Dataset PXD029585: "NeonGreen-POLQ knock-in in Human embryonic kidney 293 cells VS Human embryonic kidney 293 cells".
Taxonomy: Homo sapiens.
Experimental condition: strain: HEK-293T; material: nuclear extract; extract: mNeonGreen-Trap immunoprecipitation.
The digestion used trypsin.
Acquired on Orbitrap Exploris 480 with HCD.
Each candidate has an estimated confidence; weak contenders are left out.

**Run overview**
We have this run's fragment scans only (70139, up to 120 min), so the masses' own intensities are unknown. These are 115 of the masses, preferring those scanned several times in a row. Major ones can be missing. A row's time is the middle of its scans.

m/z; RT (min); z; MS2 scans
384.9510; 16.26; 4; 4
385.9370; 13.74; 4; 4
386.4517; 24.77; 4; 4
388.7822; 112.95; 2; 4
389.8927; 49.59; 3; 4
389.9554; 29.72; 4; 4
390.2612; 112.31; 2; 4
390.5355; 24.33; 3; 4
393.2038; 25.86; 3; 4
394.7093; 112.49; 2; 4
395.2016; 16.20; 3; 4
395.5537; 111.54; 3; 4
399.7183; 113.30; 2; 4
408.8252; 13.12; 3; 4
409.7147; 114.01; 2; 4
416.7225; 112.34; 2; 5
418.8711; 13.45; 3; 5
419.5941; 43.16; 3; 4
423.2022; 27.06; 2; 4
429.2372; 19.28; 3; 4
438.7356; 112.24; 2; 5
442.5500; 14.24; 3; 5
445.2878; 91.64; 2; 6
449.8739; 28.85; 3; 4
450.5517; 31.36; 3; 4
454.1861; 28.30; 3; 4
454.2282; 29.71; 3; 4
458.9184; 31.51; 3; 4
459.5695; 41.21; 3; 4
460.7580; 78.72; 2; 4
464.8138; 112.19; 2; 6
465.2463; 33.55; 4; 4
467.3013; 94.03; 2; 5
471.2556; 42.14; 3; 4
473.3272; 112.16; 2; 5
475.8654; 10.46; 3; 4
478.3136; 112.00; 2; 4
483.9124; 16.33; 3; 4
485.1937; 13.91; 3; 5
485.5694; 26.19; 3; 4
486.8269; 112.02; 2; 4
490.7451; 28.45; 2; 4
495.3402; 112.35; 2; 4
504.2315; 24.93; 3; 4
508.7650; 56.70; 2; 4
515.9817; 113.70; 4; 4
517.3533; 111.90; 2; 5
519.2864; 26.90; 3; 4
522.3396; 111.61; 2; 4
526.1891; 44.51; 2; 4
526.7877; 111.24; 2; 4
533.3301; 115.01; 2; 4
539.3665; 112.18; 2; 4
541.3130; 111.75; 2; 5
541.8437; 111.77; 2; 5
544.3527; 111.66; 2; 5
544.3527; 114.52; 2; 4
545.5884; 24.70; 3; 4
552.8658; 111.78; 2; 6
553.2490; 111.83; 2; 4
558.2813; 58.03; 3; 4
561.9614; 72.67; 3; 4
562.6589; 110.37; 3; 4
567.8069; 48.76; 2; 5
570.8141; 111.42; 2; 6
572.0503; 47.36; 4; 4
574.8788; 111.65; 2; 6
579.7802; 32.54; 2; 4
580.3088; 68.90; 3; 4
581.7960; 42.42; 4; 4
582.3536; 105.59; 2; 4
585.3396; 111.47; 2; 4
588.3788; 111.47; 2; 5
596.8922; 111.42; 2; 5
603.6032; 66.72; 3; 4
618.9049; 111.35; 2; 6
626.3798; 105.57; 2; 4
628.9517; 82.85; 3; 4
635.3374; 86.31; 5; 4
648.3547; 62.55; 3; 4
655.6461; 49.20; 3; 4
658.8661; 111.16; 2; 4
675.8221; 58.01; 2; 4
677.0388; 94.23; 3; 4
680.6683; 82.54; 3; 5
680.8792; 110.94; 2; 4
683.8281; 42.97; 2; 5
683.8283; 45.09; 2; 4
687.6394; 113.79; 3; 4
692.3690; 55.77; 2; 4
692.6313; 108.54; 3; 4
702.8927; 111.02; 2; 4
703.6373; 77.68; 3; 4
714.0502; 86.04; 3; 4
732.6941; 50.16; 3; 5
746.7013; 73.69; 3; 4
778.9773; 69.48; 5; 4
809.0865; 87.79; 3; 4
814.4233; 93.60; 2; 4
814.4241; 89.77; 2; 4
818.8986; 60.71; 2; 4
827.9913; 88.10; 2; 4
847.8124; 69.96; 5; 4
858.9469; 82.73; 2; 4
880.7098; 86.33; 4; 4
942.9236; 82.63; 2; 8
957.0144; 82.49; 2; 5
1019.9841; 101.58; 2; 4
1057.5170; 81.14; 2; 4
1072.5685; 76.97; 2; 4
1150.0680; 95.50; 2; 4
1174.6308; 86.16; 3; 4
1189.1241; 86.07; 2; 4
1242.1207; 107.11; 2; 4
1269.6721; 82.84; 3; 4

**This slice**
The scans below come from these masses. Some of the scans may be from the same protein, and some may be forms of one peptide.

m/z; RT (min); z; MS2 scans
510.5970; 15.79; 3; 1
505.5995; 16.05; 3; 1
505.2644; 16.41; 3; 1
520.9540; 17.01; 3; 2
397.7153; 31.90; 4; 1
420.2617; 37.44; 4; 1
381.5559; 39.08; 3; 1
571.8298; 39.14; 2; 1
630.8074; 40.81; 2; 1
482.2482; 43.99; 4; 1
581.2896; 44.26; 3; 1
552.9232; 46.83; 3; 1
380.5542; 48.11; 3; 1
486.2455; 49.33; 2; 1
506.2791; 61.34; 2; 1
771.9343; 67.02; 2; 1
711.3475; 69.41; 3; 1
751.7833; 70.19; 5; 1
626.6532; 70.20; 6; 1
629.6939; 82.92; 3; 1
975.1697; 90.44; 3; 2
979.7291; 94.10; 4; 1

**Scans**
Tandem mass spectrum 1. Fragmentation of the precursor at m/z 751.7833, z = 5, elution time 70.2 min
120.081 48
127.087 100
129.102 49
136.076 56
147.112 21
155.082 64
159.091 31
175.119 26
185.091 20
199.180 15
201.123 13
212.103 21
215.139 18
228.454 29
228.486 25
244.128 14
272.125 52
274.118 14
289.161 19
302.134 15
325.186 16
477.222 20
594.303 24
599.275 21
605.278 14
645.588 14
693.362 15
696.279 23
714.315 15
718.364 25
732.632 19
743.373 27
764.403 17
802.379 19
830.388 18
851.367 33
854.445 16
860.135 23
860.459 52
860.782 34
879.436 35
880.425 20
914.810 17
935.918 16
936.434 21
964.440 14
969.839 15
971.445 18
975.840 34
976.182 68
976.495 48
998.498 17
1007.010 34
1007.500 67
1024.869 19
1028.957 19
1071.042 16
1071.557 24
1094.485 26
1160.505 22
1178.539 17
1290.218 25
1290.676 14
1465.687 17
Candidate sequences: {"GPPSASWFPSYPNLIKPTLVHTDATIIHDGHEEK": "90%"}
Annotation:
120.081  immonium F
127.087  a2
129.102  y1-H2O
136.076  immonium Y
147.112  y1
155.082  b2
159.091  immonium W
325.186  internal PNL
599.275  y5
714.315  y6
830.388  b8
851.367  y7
860.135  y23+++
964.440  y8
975.840  y26+++
976.182  y26+++ M+1
998.498  y18-NH3++
1007.010  y18++
1024.869  y27+++
1071.042  y19++
1465.687  y13

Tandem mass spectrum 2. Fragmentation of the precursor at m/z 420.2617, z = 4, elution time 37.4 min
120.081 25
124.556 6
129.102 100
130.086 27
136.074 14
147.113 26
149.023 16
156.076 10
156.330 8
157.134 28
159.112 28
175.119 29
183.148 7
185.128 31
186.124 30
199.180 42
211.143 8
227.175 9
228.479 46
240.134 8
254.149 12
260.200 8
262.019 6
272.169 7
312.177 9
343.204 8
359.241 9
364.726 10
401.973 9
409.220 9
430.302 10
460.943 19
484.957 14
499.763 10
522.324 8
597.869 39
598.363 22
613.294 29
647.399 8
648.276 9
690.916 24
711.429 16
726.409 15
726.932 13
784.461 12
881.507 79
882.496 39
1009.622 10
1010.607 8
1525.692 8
Candidate sequences: {"ILASVGKKPPQEIGIK": "99%"}
Annotation:
129.102  y1-H2O
130.086  y1-NH3
147.113  y1
159.112  y3++
199.180  a2
227.175  b2
260.200  y2
430.302  y4
460.943  y13+++
522.324  y15+++
597.869  y11++
647.399  y12++
690.916  y13++
784.461  y7
881.507  y8
1009.622  y9

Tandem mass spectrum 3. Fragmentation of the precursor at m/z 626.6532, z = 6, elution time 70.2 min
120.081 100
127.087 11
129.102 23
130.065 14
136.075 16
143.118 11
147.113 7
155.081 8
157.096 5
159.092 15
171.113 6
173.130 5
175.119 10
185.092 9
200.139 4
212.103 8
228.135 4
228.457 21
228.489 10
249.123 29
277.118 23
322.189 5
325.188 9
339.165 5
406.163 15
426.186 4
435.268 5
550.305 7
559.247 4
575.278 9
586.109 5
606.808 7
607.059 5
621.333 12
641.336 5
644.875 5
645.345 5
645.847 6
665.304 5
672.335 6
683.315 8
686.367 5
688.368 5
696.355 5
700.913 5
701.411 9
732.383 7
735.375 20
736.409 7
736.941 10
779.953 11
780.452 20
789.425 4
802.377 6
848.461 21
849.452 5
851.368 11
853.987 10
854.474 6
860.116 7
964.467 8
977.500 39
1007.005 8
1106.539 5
The same neutral mass as scan 1, in a different charge state and at about the same time. The peaks in common include that scan's b2, y1, y7, y18++ and y23+++.
Candidate sequences: {"GPPSASWFPSYPNLIKPTLVHTDATIIHDGHEEK": "60%", "something unlisted": "40%"}
Annotation:
120.081  immonium F
127.087  a2
129.102  y1-H2O
136.075  immonium Y
147.113  y1
155.081  b2
159.092  immonium W
325.188  internal PNL
339.165  b4
426.186  y7++
559.247  internal PSYPN
665.304  b7-H2O
672.335  internal PSYPNL
683.315  b7
851.368  y7
860.116  y23+++
964.467  y8
1007.005  y18++
Likely interfering peptide: FEELNADLFR (2+, m/z 627.31): y1 175.119, b2 277.118, y2 322.189, b3 406.163, y3 435.268, y5 621.333, y6 735.375, y7 848.461, y8 977.500

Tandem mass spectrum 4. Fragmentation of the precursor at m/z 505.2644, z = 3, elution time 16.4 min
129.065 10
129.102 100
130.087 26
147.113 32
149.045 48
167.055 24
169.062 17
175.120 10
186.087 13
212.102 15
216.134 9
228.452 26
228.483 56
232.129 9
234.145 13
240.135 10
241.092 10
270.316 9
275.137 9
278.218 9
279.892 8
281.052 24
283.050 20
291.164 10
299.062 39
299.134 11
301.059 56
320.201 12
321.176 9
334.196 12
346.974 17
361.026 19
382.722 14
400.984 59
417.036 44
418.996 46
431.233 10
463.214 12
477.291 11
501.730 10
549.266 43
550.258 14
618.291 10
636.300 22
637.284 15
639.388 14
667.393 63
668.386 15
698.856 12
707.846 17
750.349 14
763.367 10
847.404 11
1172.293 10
Candidate sequences: {"VKRPGEPNSPMSSK": "99%"}
Annotation:
129.102  y1-H2O
130.087  y1-NH3
147.113  y1
216.134  y2-H2O
234.145  y2
275.137  y5++
299.134  internal PNS
321.176  y3
334.196  b6++
382.722  b7++
431.233  b8-NH3++
549.266  y5
618.291  y6-H2O
636.300  y6
639.388  a6
667.393  b6
698.856  y13-H2O++
707.846  y13++
750.349  y7
847.404  y8

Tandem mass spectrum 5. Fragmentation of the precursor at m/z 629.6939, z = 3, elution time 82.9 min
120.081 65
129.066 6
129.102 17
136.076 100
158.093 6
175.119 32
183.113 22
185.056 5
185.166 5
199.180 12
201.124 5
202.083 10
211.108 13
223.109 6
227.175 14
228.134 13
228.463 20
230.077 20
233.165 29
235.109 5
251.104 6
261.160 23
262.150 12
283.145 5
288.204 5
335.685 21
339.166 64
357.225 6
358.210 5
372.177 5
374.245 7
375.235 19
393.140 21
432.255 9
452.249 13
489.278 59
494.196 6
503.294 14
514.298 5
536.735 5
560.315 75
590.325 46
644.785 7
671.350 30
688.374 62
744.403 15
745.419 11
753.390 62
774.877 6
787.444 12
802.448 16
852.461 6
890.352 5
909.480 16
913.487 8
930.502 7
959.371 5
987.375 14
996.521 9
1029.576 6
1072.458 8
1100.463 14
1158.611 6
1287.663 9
Candidate sequences: {"IFILLEEVQGPLEMKK": "99%"}
Annotation:
120.081  immonium F
129.102  y1-H2O
233.165  a2
261.160  b2
374.245  b3
745.419  y6
802.448  y7
913.487  y8-NH3
930.502  y8
1029.576  y9
1158.611  y10
1287.663  y11

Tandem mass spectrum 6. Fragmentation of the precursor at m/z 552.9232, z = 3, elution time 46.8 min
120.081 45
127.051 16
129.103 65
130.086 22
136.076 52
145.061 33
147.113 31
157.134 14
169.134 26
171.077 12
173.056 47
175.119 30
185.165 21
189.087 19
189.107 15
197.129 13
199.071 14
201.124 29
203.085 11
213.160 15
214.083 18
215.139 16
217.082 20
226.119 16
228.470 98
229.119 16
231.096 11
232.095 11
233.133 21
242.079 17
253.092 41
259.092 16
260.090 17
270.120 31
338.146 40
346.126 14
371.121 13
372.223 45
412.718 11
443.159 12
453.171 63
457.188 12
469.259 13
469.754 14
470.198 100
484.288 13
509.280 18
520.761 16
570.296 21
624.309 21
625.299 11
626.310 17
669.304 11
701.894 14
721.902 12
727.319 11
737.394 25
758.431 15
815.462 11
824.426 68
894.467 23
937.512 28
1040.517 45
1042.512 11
Candidate sequences: {"DGSEEVCLSIDHPQK": "99%"}
Annotation:
129.103  y1-H2O
130.086  y1-NH3
145.061  a2
147.113  y1
173.056  b2
232.095  a3
242.079  b3-H2O
260.090  b3
346.126  internal SEE
371.121  b4-H2O
372.223  y3
412.718  y7++
469.259  y8++
509.280  y4
520.761  y9++
570.296  y10++
624.309  y5
626.310  y11-NH3++
737.394  y6
824.426  y7
937.512  y8
1040.517  y9

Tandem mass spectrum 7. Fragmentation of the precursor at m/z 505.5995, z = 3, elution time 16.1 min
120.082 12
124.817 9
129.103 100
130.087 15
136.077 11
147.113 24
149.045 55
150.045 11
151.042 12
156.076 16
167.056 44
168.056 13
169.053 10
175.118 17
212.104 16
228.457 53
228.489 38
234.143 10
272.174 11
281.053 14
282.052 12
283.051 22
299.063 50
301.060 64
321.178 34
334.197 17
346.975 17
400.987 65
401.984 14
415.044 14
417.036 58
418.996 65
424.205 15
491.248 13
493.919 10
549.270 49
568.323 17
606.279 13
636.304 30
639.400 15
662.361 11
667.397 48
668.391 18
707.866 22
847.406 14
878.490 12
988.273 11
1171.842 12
Candidate sequences: {"VKRPGEPNSPMSSK via the M+1 peak": "99%"}
Annotation:
129.103  y1-H2O
130.087  y1-NH3
147.113  y1
234.143  y2
321.178  y3
334.197  b6++
424.205  y8++
549.270  y5
636.304  y6
667.397  b6
707.866  y13++
847.406  y8
878.490  b8

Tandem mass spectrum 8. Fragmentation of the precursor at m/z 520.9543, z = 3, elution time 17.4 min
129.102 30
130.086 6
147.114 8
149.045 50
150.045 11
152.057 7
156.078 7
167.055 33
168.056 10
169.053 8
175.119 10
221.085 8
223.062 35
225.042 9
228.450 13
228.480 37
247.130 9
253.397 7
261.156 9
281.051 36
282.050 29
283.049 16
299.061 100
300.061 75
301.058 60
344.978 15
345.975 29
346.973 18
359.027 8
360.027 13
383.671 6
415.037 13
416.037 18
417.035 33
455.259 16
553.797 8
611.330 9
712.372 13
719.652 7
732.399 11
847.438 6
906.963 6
Candidate sequences: {"KPQTPPTVTNHVGGK": "90%"}
Annotation:
129.102  y1-H2O
130.086  y1-NH3
147.114  y1
261.156  y3
455.259  b4
553.797  y11++
611.330  y6
712.372  y7
732.399  b7-H2O

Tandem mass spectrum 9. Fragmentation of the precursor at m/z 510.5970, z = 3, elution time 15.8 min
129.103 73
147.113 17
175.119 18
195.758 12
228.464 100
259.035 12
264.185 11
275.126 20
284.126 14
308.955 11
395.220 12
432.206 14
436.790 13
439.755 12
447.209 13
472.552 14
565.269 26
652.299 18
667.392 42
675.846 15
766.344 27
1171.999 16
Relative to scan 4, this peptide measures about 16.00 Da heavier. The peaks in common include that scan's b6 and y1. Moved by the same mass: that scan's y5 to 565.269, y6 to 652.299, y7 to 766.344.
Candidate sequences: {"VKRPGEPNSPM[+15.9949]SSK": "90%"}
Annotation:
129.103  y1-H2O
147.113  y1
284.126  internal PGE
432.206  y8++
565.269  y5
652.299  y6
667.392  b6
766.344  y7

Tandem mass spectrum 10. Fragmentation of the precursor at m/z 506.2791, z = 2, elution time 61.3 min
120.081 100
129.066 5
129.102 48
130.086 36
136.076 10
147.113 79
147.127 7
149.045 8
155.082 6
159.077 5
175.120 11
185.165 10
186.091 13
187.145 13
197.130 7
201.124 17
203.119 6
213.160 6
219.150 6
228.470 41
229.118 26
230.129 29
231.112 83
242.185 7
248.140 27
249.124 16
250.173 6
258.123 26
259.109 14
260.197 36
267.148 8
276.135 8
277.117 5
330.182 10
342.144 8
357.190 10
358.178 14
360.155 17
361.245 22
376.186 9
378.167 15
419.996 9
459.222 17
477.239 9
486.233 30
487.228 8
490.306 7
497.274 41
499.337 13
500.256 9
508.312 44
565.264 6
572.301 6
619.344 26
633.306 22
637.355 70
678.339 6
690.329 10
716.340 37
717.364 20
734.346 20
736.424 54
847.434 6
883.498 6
Candidate sequences: {"QFVEFTIK": "99%"}
Annotation:
120.081  immonium F
129.102  y1-H2O
130.086  y1-NH3
147.113  y1
201.124  internal VE-CO
229.118  internal VE
231.112  internal FT-H2O
242.185  y2-H2O
248.140  a2
249.124  internal FT
258.123  b2-H2O
259.109  b2-NH3
260.197  y2
276.135  b2
277.117  internal EF
357.190  b3-H2O
358.178  b3-NH3
360.155  internal EFT-H2O
361.245  y3
376.186  internal FVE
378.167  internal EFT
486.233  b4-H2O
490.306  y4-H2O
497.274  p-H2O++
508.312  y4
619.344  y5-H2O
633.306  b5-H2O
637.355  y5
734.346  b6-H2O
736.424  y6
847.434  b7-H2O
883.498  y7

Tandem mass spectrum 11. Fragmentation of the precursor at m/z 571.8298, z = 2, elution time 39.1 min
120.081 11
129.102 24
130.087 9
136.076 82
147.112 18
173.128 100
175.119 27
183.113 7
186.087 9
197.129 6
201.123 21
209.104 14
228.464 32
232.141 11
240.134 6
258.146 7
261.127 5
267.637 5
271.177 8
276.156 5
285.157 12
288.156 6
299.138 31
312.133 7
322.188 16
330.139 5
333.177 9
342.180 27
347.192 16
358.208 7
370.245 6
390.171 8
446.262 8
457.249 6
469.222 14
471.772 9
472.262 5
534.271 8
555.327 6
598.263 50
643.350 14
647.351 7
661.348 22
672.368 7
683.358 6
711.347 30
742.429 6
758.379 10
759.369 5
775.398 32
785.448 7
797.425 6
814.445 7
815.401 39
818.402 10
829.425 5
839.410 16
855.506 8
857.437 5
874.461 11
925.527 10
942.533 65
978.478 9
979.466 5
Candidate sequences: {"SISLDRLPNK": "99%"}
Annotation:
129.102  y1-H2O
130.087  y1-NH3
147.112  y1
173.128  a2
183.113  b2-H2O
201.123  b2
288.156  b3
358.208  y3
471.772  y8++
672.368  b6
742.429  y6
785.448  b7
855.506  y7
942.533  y8
Likely interfering peptide: AHLM[+15.9949]EIQVNGGTVAEK (3+, m/z 571.63): b2 209.104, y2 276.156, b3 322.188, y3 347.192, y4 446.262, b4 469.222, b5 598.263, y7 661.348, b6 711.347, y8 775.398, b7 839.410, y9 874.461

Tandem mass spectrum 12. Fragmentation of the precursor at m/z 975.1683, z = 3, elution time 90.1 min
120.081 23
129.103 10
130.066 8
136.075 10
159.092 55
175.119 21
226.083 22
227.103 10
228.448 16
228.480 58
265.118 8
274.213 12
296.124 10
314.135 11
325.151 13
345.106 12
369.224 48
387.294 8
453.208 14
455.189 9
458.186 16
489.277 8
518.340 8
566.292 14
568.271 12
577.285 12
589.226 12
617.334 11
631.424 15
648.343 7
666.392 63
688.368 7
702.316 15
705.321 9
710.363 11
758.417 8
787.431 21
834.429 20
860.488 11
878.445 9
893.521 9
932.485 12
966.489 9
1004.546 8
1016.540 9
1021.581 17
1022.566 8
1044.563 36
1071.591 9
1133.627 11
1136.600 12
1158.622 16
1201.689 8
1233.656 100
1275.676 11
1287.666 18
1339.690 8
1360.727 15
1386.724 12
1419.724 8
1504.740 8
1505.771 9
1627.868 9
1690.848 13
Candidate sequences: {"TGVPVGHWPIPESFWPDQNLPSLPPR": "90%"}
Annotation:
120.081  immonium F
159.092  immonium W
175.119  y1
227.103  internal PE
296.124  internal PES-H2O
314.135  internal PES
369.224  y3
455.189  internal PDQN
568.271  internal PDQNL
577.285  internal PVGHW
617.334  y11++
648.343  b7
666.392  y6
710.363  y12++
834.429  b8
893.521  y8
1004.546  y9-NH3
1021.581  y9
1044.563  b10
1136.600  y10
1233.656  y11
1339.690  b13-H2O
1419.724  y12
1504.740  b14
1690.848  b15

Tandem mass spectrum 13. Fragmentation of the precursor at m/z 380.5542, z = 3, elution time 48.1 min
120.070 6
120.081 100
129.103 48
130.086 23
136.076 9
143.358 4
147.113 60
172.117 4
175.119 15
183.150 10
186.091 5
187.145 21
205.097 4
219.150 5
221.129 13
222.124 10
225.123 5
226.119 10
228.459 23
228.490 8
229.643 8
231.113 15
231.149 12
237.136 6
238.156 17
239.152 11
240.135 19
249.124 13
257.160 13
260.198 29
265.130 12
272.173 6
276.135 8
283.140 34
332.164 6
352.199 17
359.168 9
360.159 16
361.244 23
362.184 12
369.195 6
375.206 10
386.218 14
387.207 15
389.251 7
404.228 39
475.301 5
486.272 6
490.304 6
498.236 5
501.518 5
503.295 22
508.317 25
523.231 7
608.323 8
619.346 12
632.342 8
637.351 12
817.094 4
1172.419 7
Compared with scan 10, the neutral mass is about 128.10 Da heavier. The peaks in common include scan 10's y1, y2, y3, y4 and y5. Shifted by that mass: scan 10's b2 to 404.228 (b3 here).
Candidate sequences: {"KQFVEFTIK": "99%"}
Annotation:
120.081  b2-H2O++
129.103  y1-H2O
130.086  y1-NH3
147.113  y1
172.117  y3-H2O++
221.129  internal FT-CO
231.113  internal FT-H2O
239.152  b2-H2O
240.135  b2-NH3
249.124  internal FT
257.160  b2
260.198  y2
276.135  internal QF
361.244  y3
386.218  b3-H2O
387.207  b3-NH3
404.228  b3
475.301  a4
486.272  b4-NH3
490.304  y4-H2O
503.295  b4
508.317  y4
619.346  y5-H2O
632.342  b5
637.351  y5

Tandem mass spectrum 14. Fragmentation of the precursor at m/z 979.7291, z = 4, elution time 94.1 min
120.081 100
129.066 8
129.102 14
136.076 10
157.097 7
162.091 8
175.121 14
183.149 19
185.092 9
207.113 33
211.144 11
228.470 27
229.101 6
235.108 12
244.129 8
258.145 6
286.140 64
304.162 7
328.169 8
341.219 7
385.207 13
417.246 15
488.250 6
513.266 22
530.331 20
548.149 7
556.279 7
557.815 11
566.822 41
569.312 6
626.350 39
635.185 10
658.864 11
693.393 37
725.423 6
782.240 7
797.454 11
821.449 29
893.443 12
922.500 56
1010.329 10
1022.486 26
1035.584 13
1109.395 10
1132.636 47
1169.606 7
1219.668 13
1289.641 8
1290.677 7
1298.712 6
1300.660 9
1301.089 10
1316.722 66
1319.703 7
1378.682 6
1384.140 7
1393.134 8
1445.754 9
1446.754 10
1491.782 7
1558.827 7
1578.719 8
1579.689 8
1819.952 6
Candidate sequences: {"FSCVD[-18.0106]CEPM[+15.9949]VIDKLPFDKYELEPSPLTQYILER": "40%", "FSCVDCE[-18.0106]PM[+15.9949]VIDKLPFDKYELEPSPLTQYILER": "25%", "FSCVDCEPM[+15.9949]VID[-18.0106]KLPFDKYELEPSPLTQYILER": "20%", "something unlisted": "15%"}
These differ only in where the modification sits.
Annotation (best match):
120.081  immonium F
136.076  immonium Y
157.097  internal PS-CO
175.121  y1
183.149  internal LP-CO
185.092  internal PS
207.113  a2
211.144  internal LP
235.108  b2
244.129  internal DK
304.162  y2
417.246  y3
488.250  internal PFDK
530.331  y4
557.815  y9-H2O++
566.822  y9++
658.864  y11++
693.393  y5
821.449  y6
922.500  y7
1035.584  y8
1132.636  y9
1169.606  y19++
1219.668  y10
1298.712  y11-H2O
1316.722  y11
1445.754  y12
1446.754  y12 M+1

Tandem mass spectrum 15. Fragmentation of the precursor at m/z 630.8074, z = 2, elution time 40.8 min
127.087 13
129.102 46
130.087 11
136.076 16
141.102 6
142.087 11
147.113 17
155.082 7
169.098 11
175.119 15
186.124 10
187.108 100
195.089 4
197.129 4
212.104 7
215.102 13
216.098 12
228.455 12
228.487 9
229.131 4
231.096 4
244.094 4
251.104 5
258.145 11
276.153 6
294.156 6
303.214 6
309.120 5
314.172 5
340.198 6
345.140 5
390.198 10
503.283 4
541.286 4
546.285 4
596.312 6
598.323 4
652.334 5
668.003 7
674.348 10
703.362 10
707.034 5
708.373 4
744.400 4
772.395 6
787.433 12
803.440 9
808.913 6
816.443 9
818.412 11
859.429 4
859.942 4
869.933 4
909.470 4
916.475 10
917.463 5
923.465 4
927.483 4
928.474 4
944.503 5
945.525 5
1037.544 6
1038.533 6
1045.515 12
Candidate sequences: {"TNEELQEELR": "90%"}
Annotation:
175.119  y1
216.098  b2
345.140  b3
546.285  y4
674.348  y5
787.433  y6
916.475  y7
1045.515  y8
Likely interfering peptide: DVNPGGKEETPGQRPAVTETHQLAELNEK (5+, m/z 629.72): y1 147.113, b2 215.102, y2 276.153, y3 390.198, y4 503.283, y6 703.362, y7 816.443, y8 944.503

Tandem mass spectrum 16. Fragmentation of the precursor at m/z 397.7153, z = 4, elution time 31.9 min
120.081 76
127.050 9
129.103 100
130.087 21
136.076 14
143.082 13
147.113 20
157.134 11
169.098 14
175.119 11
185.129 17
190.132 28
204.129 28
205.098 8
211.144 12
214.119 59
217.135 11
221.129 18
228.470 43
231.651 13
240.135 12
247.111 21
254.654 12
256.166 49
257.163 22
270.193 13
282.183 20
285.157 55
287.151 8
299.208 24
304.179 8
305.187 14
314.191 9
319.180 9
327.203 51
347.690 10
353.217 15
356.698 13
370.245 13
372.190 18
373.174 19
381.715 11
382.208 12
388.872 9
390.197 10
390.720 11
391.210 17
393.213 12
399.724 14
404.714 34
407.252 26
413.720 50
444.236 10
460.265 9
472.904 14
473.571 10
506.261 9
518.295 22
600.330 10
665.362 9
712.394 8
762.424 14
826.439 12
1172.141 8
Candidate sequences: {"RLHTFGNPFKQDK": "99%"}
Annotation:
120.081  immonium F
129.103  y1-H2O
130.087  y1-NH3
147.113  y1
204.129  b3++
254.654  b4++
270.193  b2
319.180  b5-H2O++
347.690  b6-H2O++
356.698  b6++
372.190  y3-H2O
373.174  y3-NH3
381.715  y6++
390.197  y3
393.213  p-H2O++++
404.714  b7-H2O++
407.252  b3
413.720  b7++
518.295  y4
665.362  y5
712.394  b6
762.424  y6
826.439  b7

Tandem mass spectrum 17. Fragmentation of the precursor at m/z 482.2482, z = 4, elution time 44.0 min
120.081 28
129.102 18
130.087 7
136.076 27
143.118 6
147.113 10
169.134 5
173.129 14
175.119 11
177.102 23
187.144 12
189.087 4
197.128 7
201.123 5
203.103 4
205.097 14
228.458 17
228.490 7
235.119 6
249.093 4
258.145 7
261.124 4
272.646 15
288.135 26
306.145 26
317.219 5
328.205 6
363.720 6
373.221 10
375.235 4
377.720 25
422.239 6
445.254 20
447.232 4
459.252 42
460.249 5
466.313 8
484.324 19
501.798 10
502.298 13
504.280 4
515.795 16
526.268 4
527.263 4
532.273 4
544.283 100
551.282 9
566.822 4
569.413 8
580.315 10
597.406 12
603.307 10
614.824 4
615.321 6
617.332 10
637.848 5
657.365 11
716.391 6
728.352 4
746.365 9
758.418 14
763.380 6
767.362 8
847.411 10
Candidate sequences: {"RREQLAYLESEEFQK": "99%"}
Annotation:
120.081  immonium F
129.102  y1-H2O
130.087  y1-NH3
136.076  immonium Y
147.113  y1
258.145  y2-NH3
377.720  b6++
422.239  y3
459.252  b7++
515.795  b8++
551.282  y4
580.315  b9++
614.824  b10-H2O++
615.321  b10-NH3++
767.362  y6

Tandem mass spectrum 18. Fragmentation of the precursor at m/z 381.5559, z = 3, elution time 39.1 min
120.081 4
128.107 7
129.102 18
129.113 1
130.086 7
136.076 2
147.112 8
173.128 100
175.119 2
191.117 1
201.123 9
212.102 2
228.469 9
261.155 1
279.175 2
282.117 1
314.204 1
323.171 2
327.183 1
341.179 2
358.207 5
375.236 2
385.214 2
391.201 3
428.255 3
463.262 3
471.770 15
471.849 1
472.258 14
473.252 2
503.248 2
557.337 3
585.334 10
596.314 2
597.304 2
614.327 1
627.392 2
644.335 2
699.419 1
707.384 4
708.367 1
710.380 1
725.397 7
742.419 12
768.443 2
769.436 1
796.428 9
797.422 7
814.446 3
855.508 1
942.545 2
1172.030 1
The same neutral mass as scan 11, in a different charge state and at about the same time. Shared peaks include that scan's b2, y1, y3, y6, y7, y8 and y8++.
Candidate sequences: {"SISLDRLPNK": "99%"}
Annotation:
129.102  y1-H2O
129.113  immonium R
130.086  y1-NH3
147.112  y1
173.128  a2
201.123  b2
212.102  internal PN
261.155  y2
314.204  y5++
341.179  y3-NH3
358.207  y3
428.255  y7++
463.262  y8-NH3++
471.770  y8++
627.392  y5
725.397  y6-NH3
742.419  y6
855.508  y7
942.545  y8

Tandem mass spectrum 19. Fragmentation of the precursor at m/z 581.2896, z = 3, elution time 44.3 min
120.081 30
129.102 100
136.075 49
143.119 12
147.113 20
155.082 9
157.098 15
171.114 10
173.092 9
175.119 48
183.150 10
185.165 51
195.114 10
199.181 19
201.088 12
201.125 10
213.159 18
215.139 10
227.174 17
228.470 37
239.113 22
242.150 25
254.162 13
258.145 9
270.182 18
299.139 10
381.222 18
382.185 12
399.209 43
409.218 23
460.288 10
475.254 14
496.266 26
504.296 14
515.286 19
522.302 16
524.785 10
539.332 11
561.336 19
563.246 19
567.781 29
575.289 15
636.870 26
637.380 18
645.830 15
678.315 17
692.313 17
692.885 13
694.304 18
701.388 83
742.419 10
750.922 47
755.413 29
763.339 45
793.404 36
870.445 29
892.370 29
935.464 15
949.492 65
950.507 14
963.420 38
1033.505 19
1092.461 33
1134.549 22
Candidate sequences: {"HTGILKEAEAEMQER": "99%"}
Annotation:
175.119  y1
239.113  b2
381.222  b7-H2O++
409.218  b4
504.296  b5-H2O
522.302  b5
575.289  p-H2O+++
763.339  y6
963.420  y8
1092.461  y9

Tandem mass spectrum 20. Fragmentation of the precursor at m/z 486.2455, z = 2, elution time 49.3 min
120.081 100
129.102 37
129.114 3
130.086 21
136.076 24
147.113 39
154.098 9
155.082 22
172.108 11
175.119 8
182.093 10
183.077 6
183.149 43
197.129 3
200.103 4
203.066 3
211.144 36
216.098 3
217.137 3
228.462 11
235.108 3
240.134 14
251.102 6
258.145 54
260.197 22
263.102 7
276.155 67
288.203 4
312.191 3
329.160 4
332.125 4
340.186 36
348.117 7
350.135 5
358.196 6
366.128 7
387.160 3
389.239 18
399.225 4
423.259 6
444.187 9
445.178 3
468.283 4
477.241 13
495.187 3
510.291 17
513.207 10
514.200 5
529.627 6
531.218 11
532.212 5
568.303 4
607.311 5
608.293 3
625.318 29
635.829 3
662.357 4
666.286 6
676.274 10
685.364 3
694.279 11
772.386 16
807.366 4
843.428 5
Candidate sequences: {"QAFDSYLK": "99%"}
Annotation:
120.081  immonium F
129.102  y1-H2O
130.086  y1-NH3
136.076  immonium Y
147.113  y1
172.108  a2
182.093  b2-H2O
183.077  b2-NH3
200.103  b2
203.066  internal DS
235.108  internal FD-CO
251.102  internal SY
260.197  y2
263.102  internal FD
329.160  b3-H2O
332.125  internal FDS-H2O
348.117  internal DSY-H2O
350.135  internal FDS
366.128  internal DSY
423.259  y3
444.187  b4-H2O
477.241  p-H2O++
510.291  y4
531.218  b5-H2O
607.311  y5-H2O
608.293  y5-NH3
625.318  y5
694.279  b6-H2O
772.386  y6
807.366  b7-H2O
843.428  y7

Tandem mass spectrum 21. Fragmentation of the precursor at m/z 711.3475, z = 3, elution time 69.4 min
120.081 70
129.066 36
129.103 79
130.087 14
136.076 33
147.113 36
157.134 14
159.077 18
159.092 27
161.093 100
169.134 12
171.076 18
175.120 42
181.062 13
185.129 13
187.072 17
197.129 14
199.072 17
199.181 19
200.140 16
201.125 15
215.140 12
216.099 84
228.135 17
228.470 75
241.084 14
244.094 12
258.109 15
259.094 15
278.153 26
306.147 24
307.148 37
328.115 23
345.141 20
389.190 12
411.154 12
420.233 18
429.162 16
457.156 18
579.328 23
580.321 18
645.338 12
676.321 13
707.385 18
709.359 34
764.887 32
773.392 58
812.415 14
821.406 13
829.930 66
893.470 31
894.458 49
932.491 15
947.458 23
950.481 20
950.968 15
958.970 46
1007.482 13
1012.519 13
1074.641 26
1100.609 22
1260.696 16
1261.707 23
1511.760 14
Candidate sequences: {"TNEELQEELRNLQEQMK": "99%"}
Annotation:
129.103  y1-H2O
130.087  y1-NH3
147.113  y1
199.072  b2-NH3
216.099  b2
278.153  y2
328.115  b3-NH3
345.141  b3
389.190  y3-NH3
457.156  b4-NH3
580.321  y9++
709.359  y11++
764.887  y12-NH3++
773.392  y12++
821.406  y13-NH3++
829.930  y13++
894.458  y14++
958.970  y15++
1007.482  y16-NH3++

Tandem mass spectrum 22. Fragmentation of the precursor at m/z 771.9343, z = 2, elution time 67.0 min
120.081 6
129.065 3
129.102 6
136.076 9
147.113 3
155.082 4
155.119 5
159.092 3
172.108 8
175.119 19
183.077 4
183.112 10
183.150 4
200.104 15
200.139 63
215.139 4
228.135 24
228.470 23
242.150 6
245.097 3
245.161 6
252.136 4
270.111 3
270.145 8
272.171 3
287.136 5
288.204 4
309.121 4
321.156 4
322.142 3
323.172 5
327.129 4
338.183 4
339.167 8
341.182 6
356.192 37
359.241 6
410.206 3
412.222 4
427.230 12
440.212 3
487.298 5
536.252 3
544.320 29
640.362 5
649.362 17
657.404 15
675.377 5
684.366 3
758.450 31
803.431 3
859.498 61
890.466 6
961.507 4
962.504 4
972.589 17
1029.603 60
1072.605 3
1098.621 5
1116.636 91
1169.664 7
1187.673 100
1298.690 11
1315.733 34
Candidate sequences: {"NLQASGLTTLGQALR": "99%"}
Annotation:
172.108  internal QA-CO
175.119  y1
200.104  internal QA
200.139  a2
215.139  internal LT
228.135  b2
242.150  internal LQ
287.136  internal QAS
288.204  y2
338.183  b3-H2O
339.167  b3-NH3
356.192  b3
359.241  y3
410.206  b4-NH3
427.230  b4
487.298  y4
544.320  y5
649.362  y13-H2O++
657.404  y6
684.366  b7
758.450  y7
859.498  y8
972.589  y9
1029.603  y10
1098.621  y11-H2O
1116.636  y11
1169.664  y12-H2O
1187.673  y12
1315.733  y13

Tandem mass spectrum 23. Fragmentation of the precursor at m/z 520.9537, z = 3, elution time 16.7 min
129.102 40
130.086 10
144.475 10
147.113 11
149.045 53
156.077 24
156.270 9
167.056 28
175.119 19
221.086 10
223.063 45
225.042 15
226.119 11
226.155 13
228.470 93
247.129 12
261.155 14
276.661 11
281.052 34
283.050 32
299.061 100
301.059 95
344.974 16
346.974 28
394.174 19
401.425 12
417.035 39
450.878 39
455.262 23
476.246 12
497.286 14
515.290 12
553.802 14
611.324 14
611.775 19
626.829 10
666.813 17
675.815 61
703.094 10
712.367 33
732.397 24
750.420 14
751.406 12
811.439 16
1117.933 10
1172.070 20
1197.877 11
The same precursor as scan 8. The peaks in common include that scan's b4, y1, y3, y6, y7 and y11++.
Candidate sequences: {"KPQTPPTVTNHVGGK": "99%"}
Annotation:
129.102  y1-H2O
130.086  y1-NH3
147.113  y1
226.155  b2
261.155  y3
276.661  b5++
455.262  b4
497.286  y5
553.802  y11++
611.324  y6
712.367  y7
732.397  b7-H2O
750.420  b7
811.439  y8

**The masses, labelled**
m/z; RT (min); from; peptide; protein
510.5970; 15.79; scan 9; VKRPGEPNSPM[+15.9949]SSK; INTS6L
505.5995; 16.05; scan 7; VKRPGEPNSPMSSK via the M+1 peak; INTS6L
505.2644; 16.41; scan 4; VKRPGEPNSPMSSK; INTS6L
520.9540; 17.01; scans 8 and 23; KPQTPPTVTNHVGGK; INTS6L
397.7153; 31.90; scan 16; RLHTFGNPFKQDK; INTS6L
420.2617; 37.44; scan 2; ILASVGKKPPQEIGIK; INTS6L
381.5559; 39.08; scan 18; SISLDRLPNK; MCM10
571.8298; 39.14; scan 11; SISLDRLPNK; MCM10
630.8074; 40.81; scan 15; TNEELQEELR; MCM10
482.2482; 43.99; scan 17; RREQLAYLESEEFQK; MCM10
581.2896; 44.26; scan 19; HTGILKEAEAEMQER; MCM10
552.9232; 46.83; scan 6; DGSEEVCLSIDHPQK; MCM10
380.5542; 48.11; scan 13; KQFVEFTIK; INTS6L
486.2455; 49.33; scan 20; QAFDSYLK; INTS6L
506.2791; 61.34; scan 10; QFVEFTIK; INTS6L (or a close relative)
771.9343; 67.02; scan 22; NLQASGLTTLGQALR; INTS6L
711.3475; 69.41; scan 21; TNEELQEELRNLQEQMK; MCM10
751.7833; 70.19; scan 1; GPPSASWFPSYPNLIKPTLVHTDATIIHDGHEEK; INTS6L
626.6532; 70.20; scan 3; GPPSASWFPSYPNLIKPTLVHTDATIIHDGHEEK (uncertain); INTS6L, if the peptide is right
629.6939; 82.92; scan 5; IFILLEEVQGPLEMKK; INTS6L
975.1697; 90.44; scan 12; TGVPVGHWPIPESFWPDQNLPSLPPR; INTS6L
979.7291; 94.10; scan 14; FSCVD[-18.0106]CEPM[+15.9949]VIDKLPFDKYELEPSPLTQYILER (only a guess); INTS6L, if the peptide is right

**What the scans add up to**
- Scans 1, 2, 4, 5, 7, 8, 9, 10, 12, 13, 16, 20, 22 and 23: 11 peptides of Integrator complex subunit 6-like (INTS6L, Q5JSJ4). These scans cover residues 79-93, 280-305, 414-421, 437-452, 578-590, 609-622, 633-681 and 799-822 of its 861 residues. 1 of the peptides could also come from a close relative. Scans 3 and 14 may belong here too.
- Scans 6, 11, 15, 17, 18, 19 and 21: 6 peptides of Protein MCM10 homolog (MCM10, Q7L590). These scans cover residues 111-127, 363-377, 719-733, 741-755 and 822-831 of its 875 residues.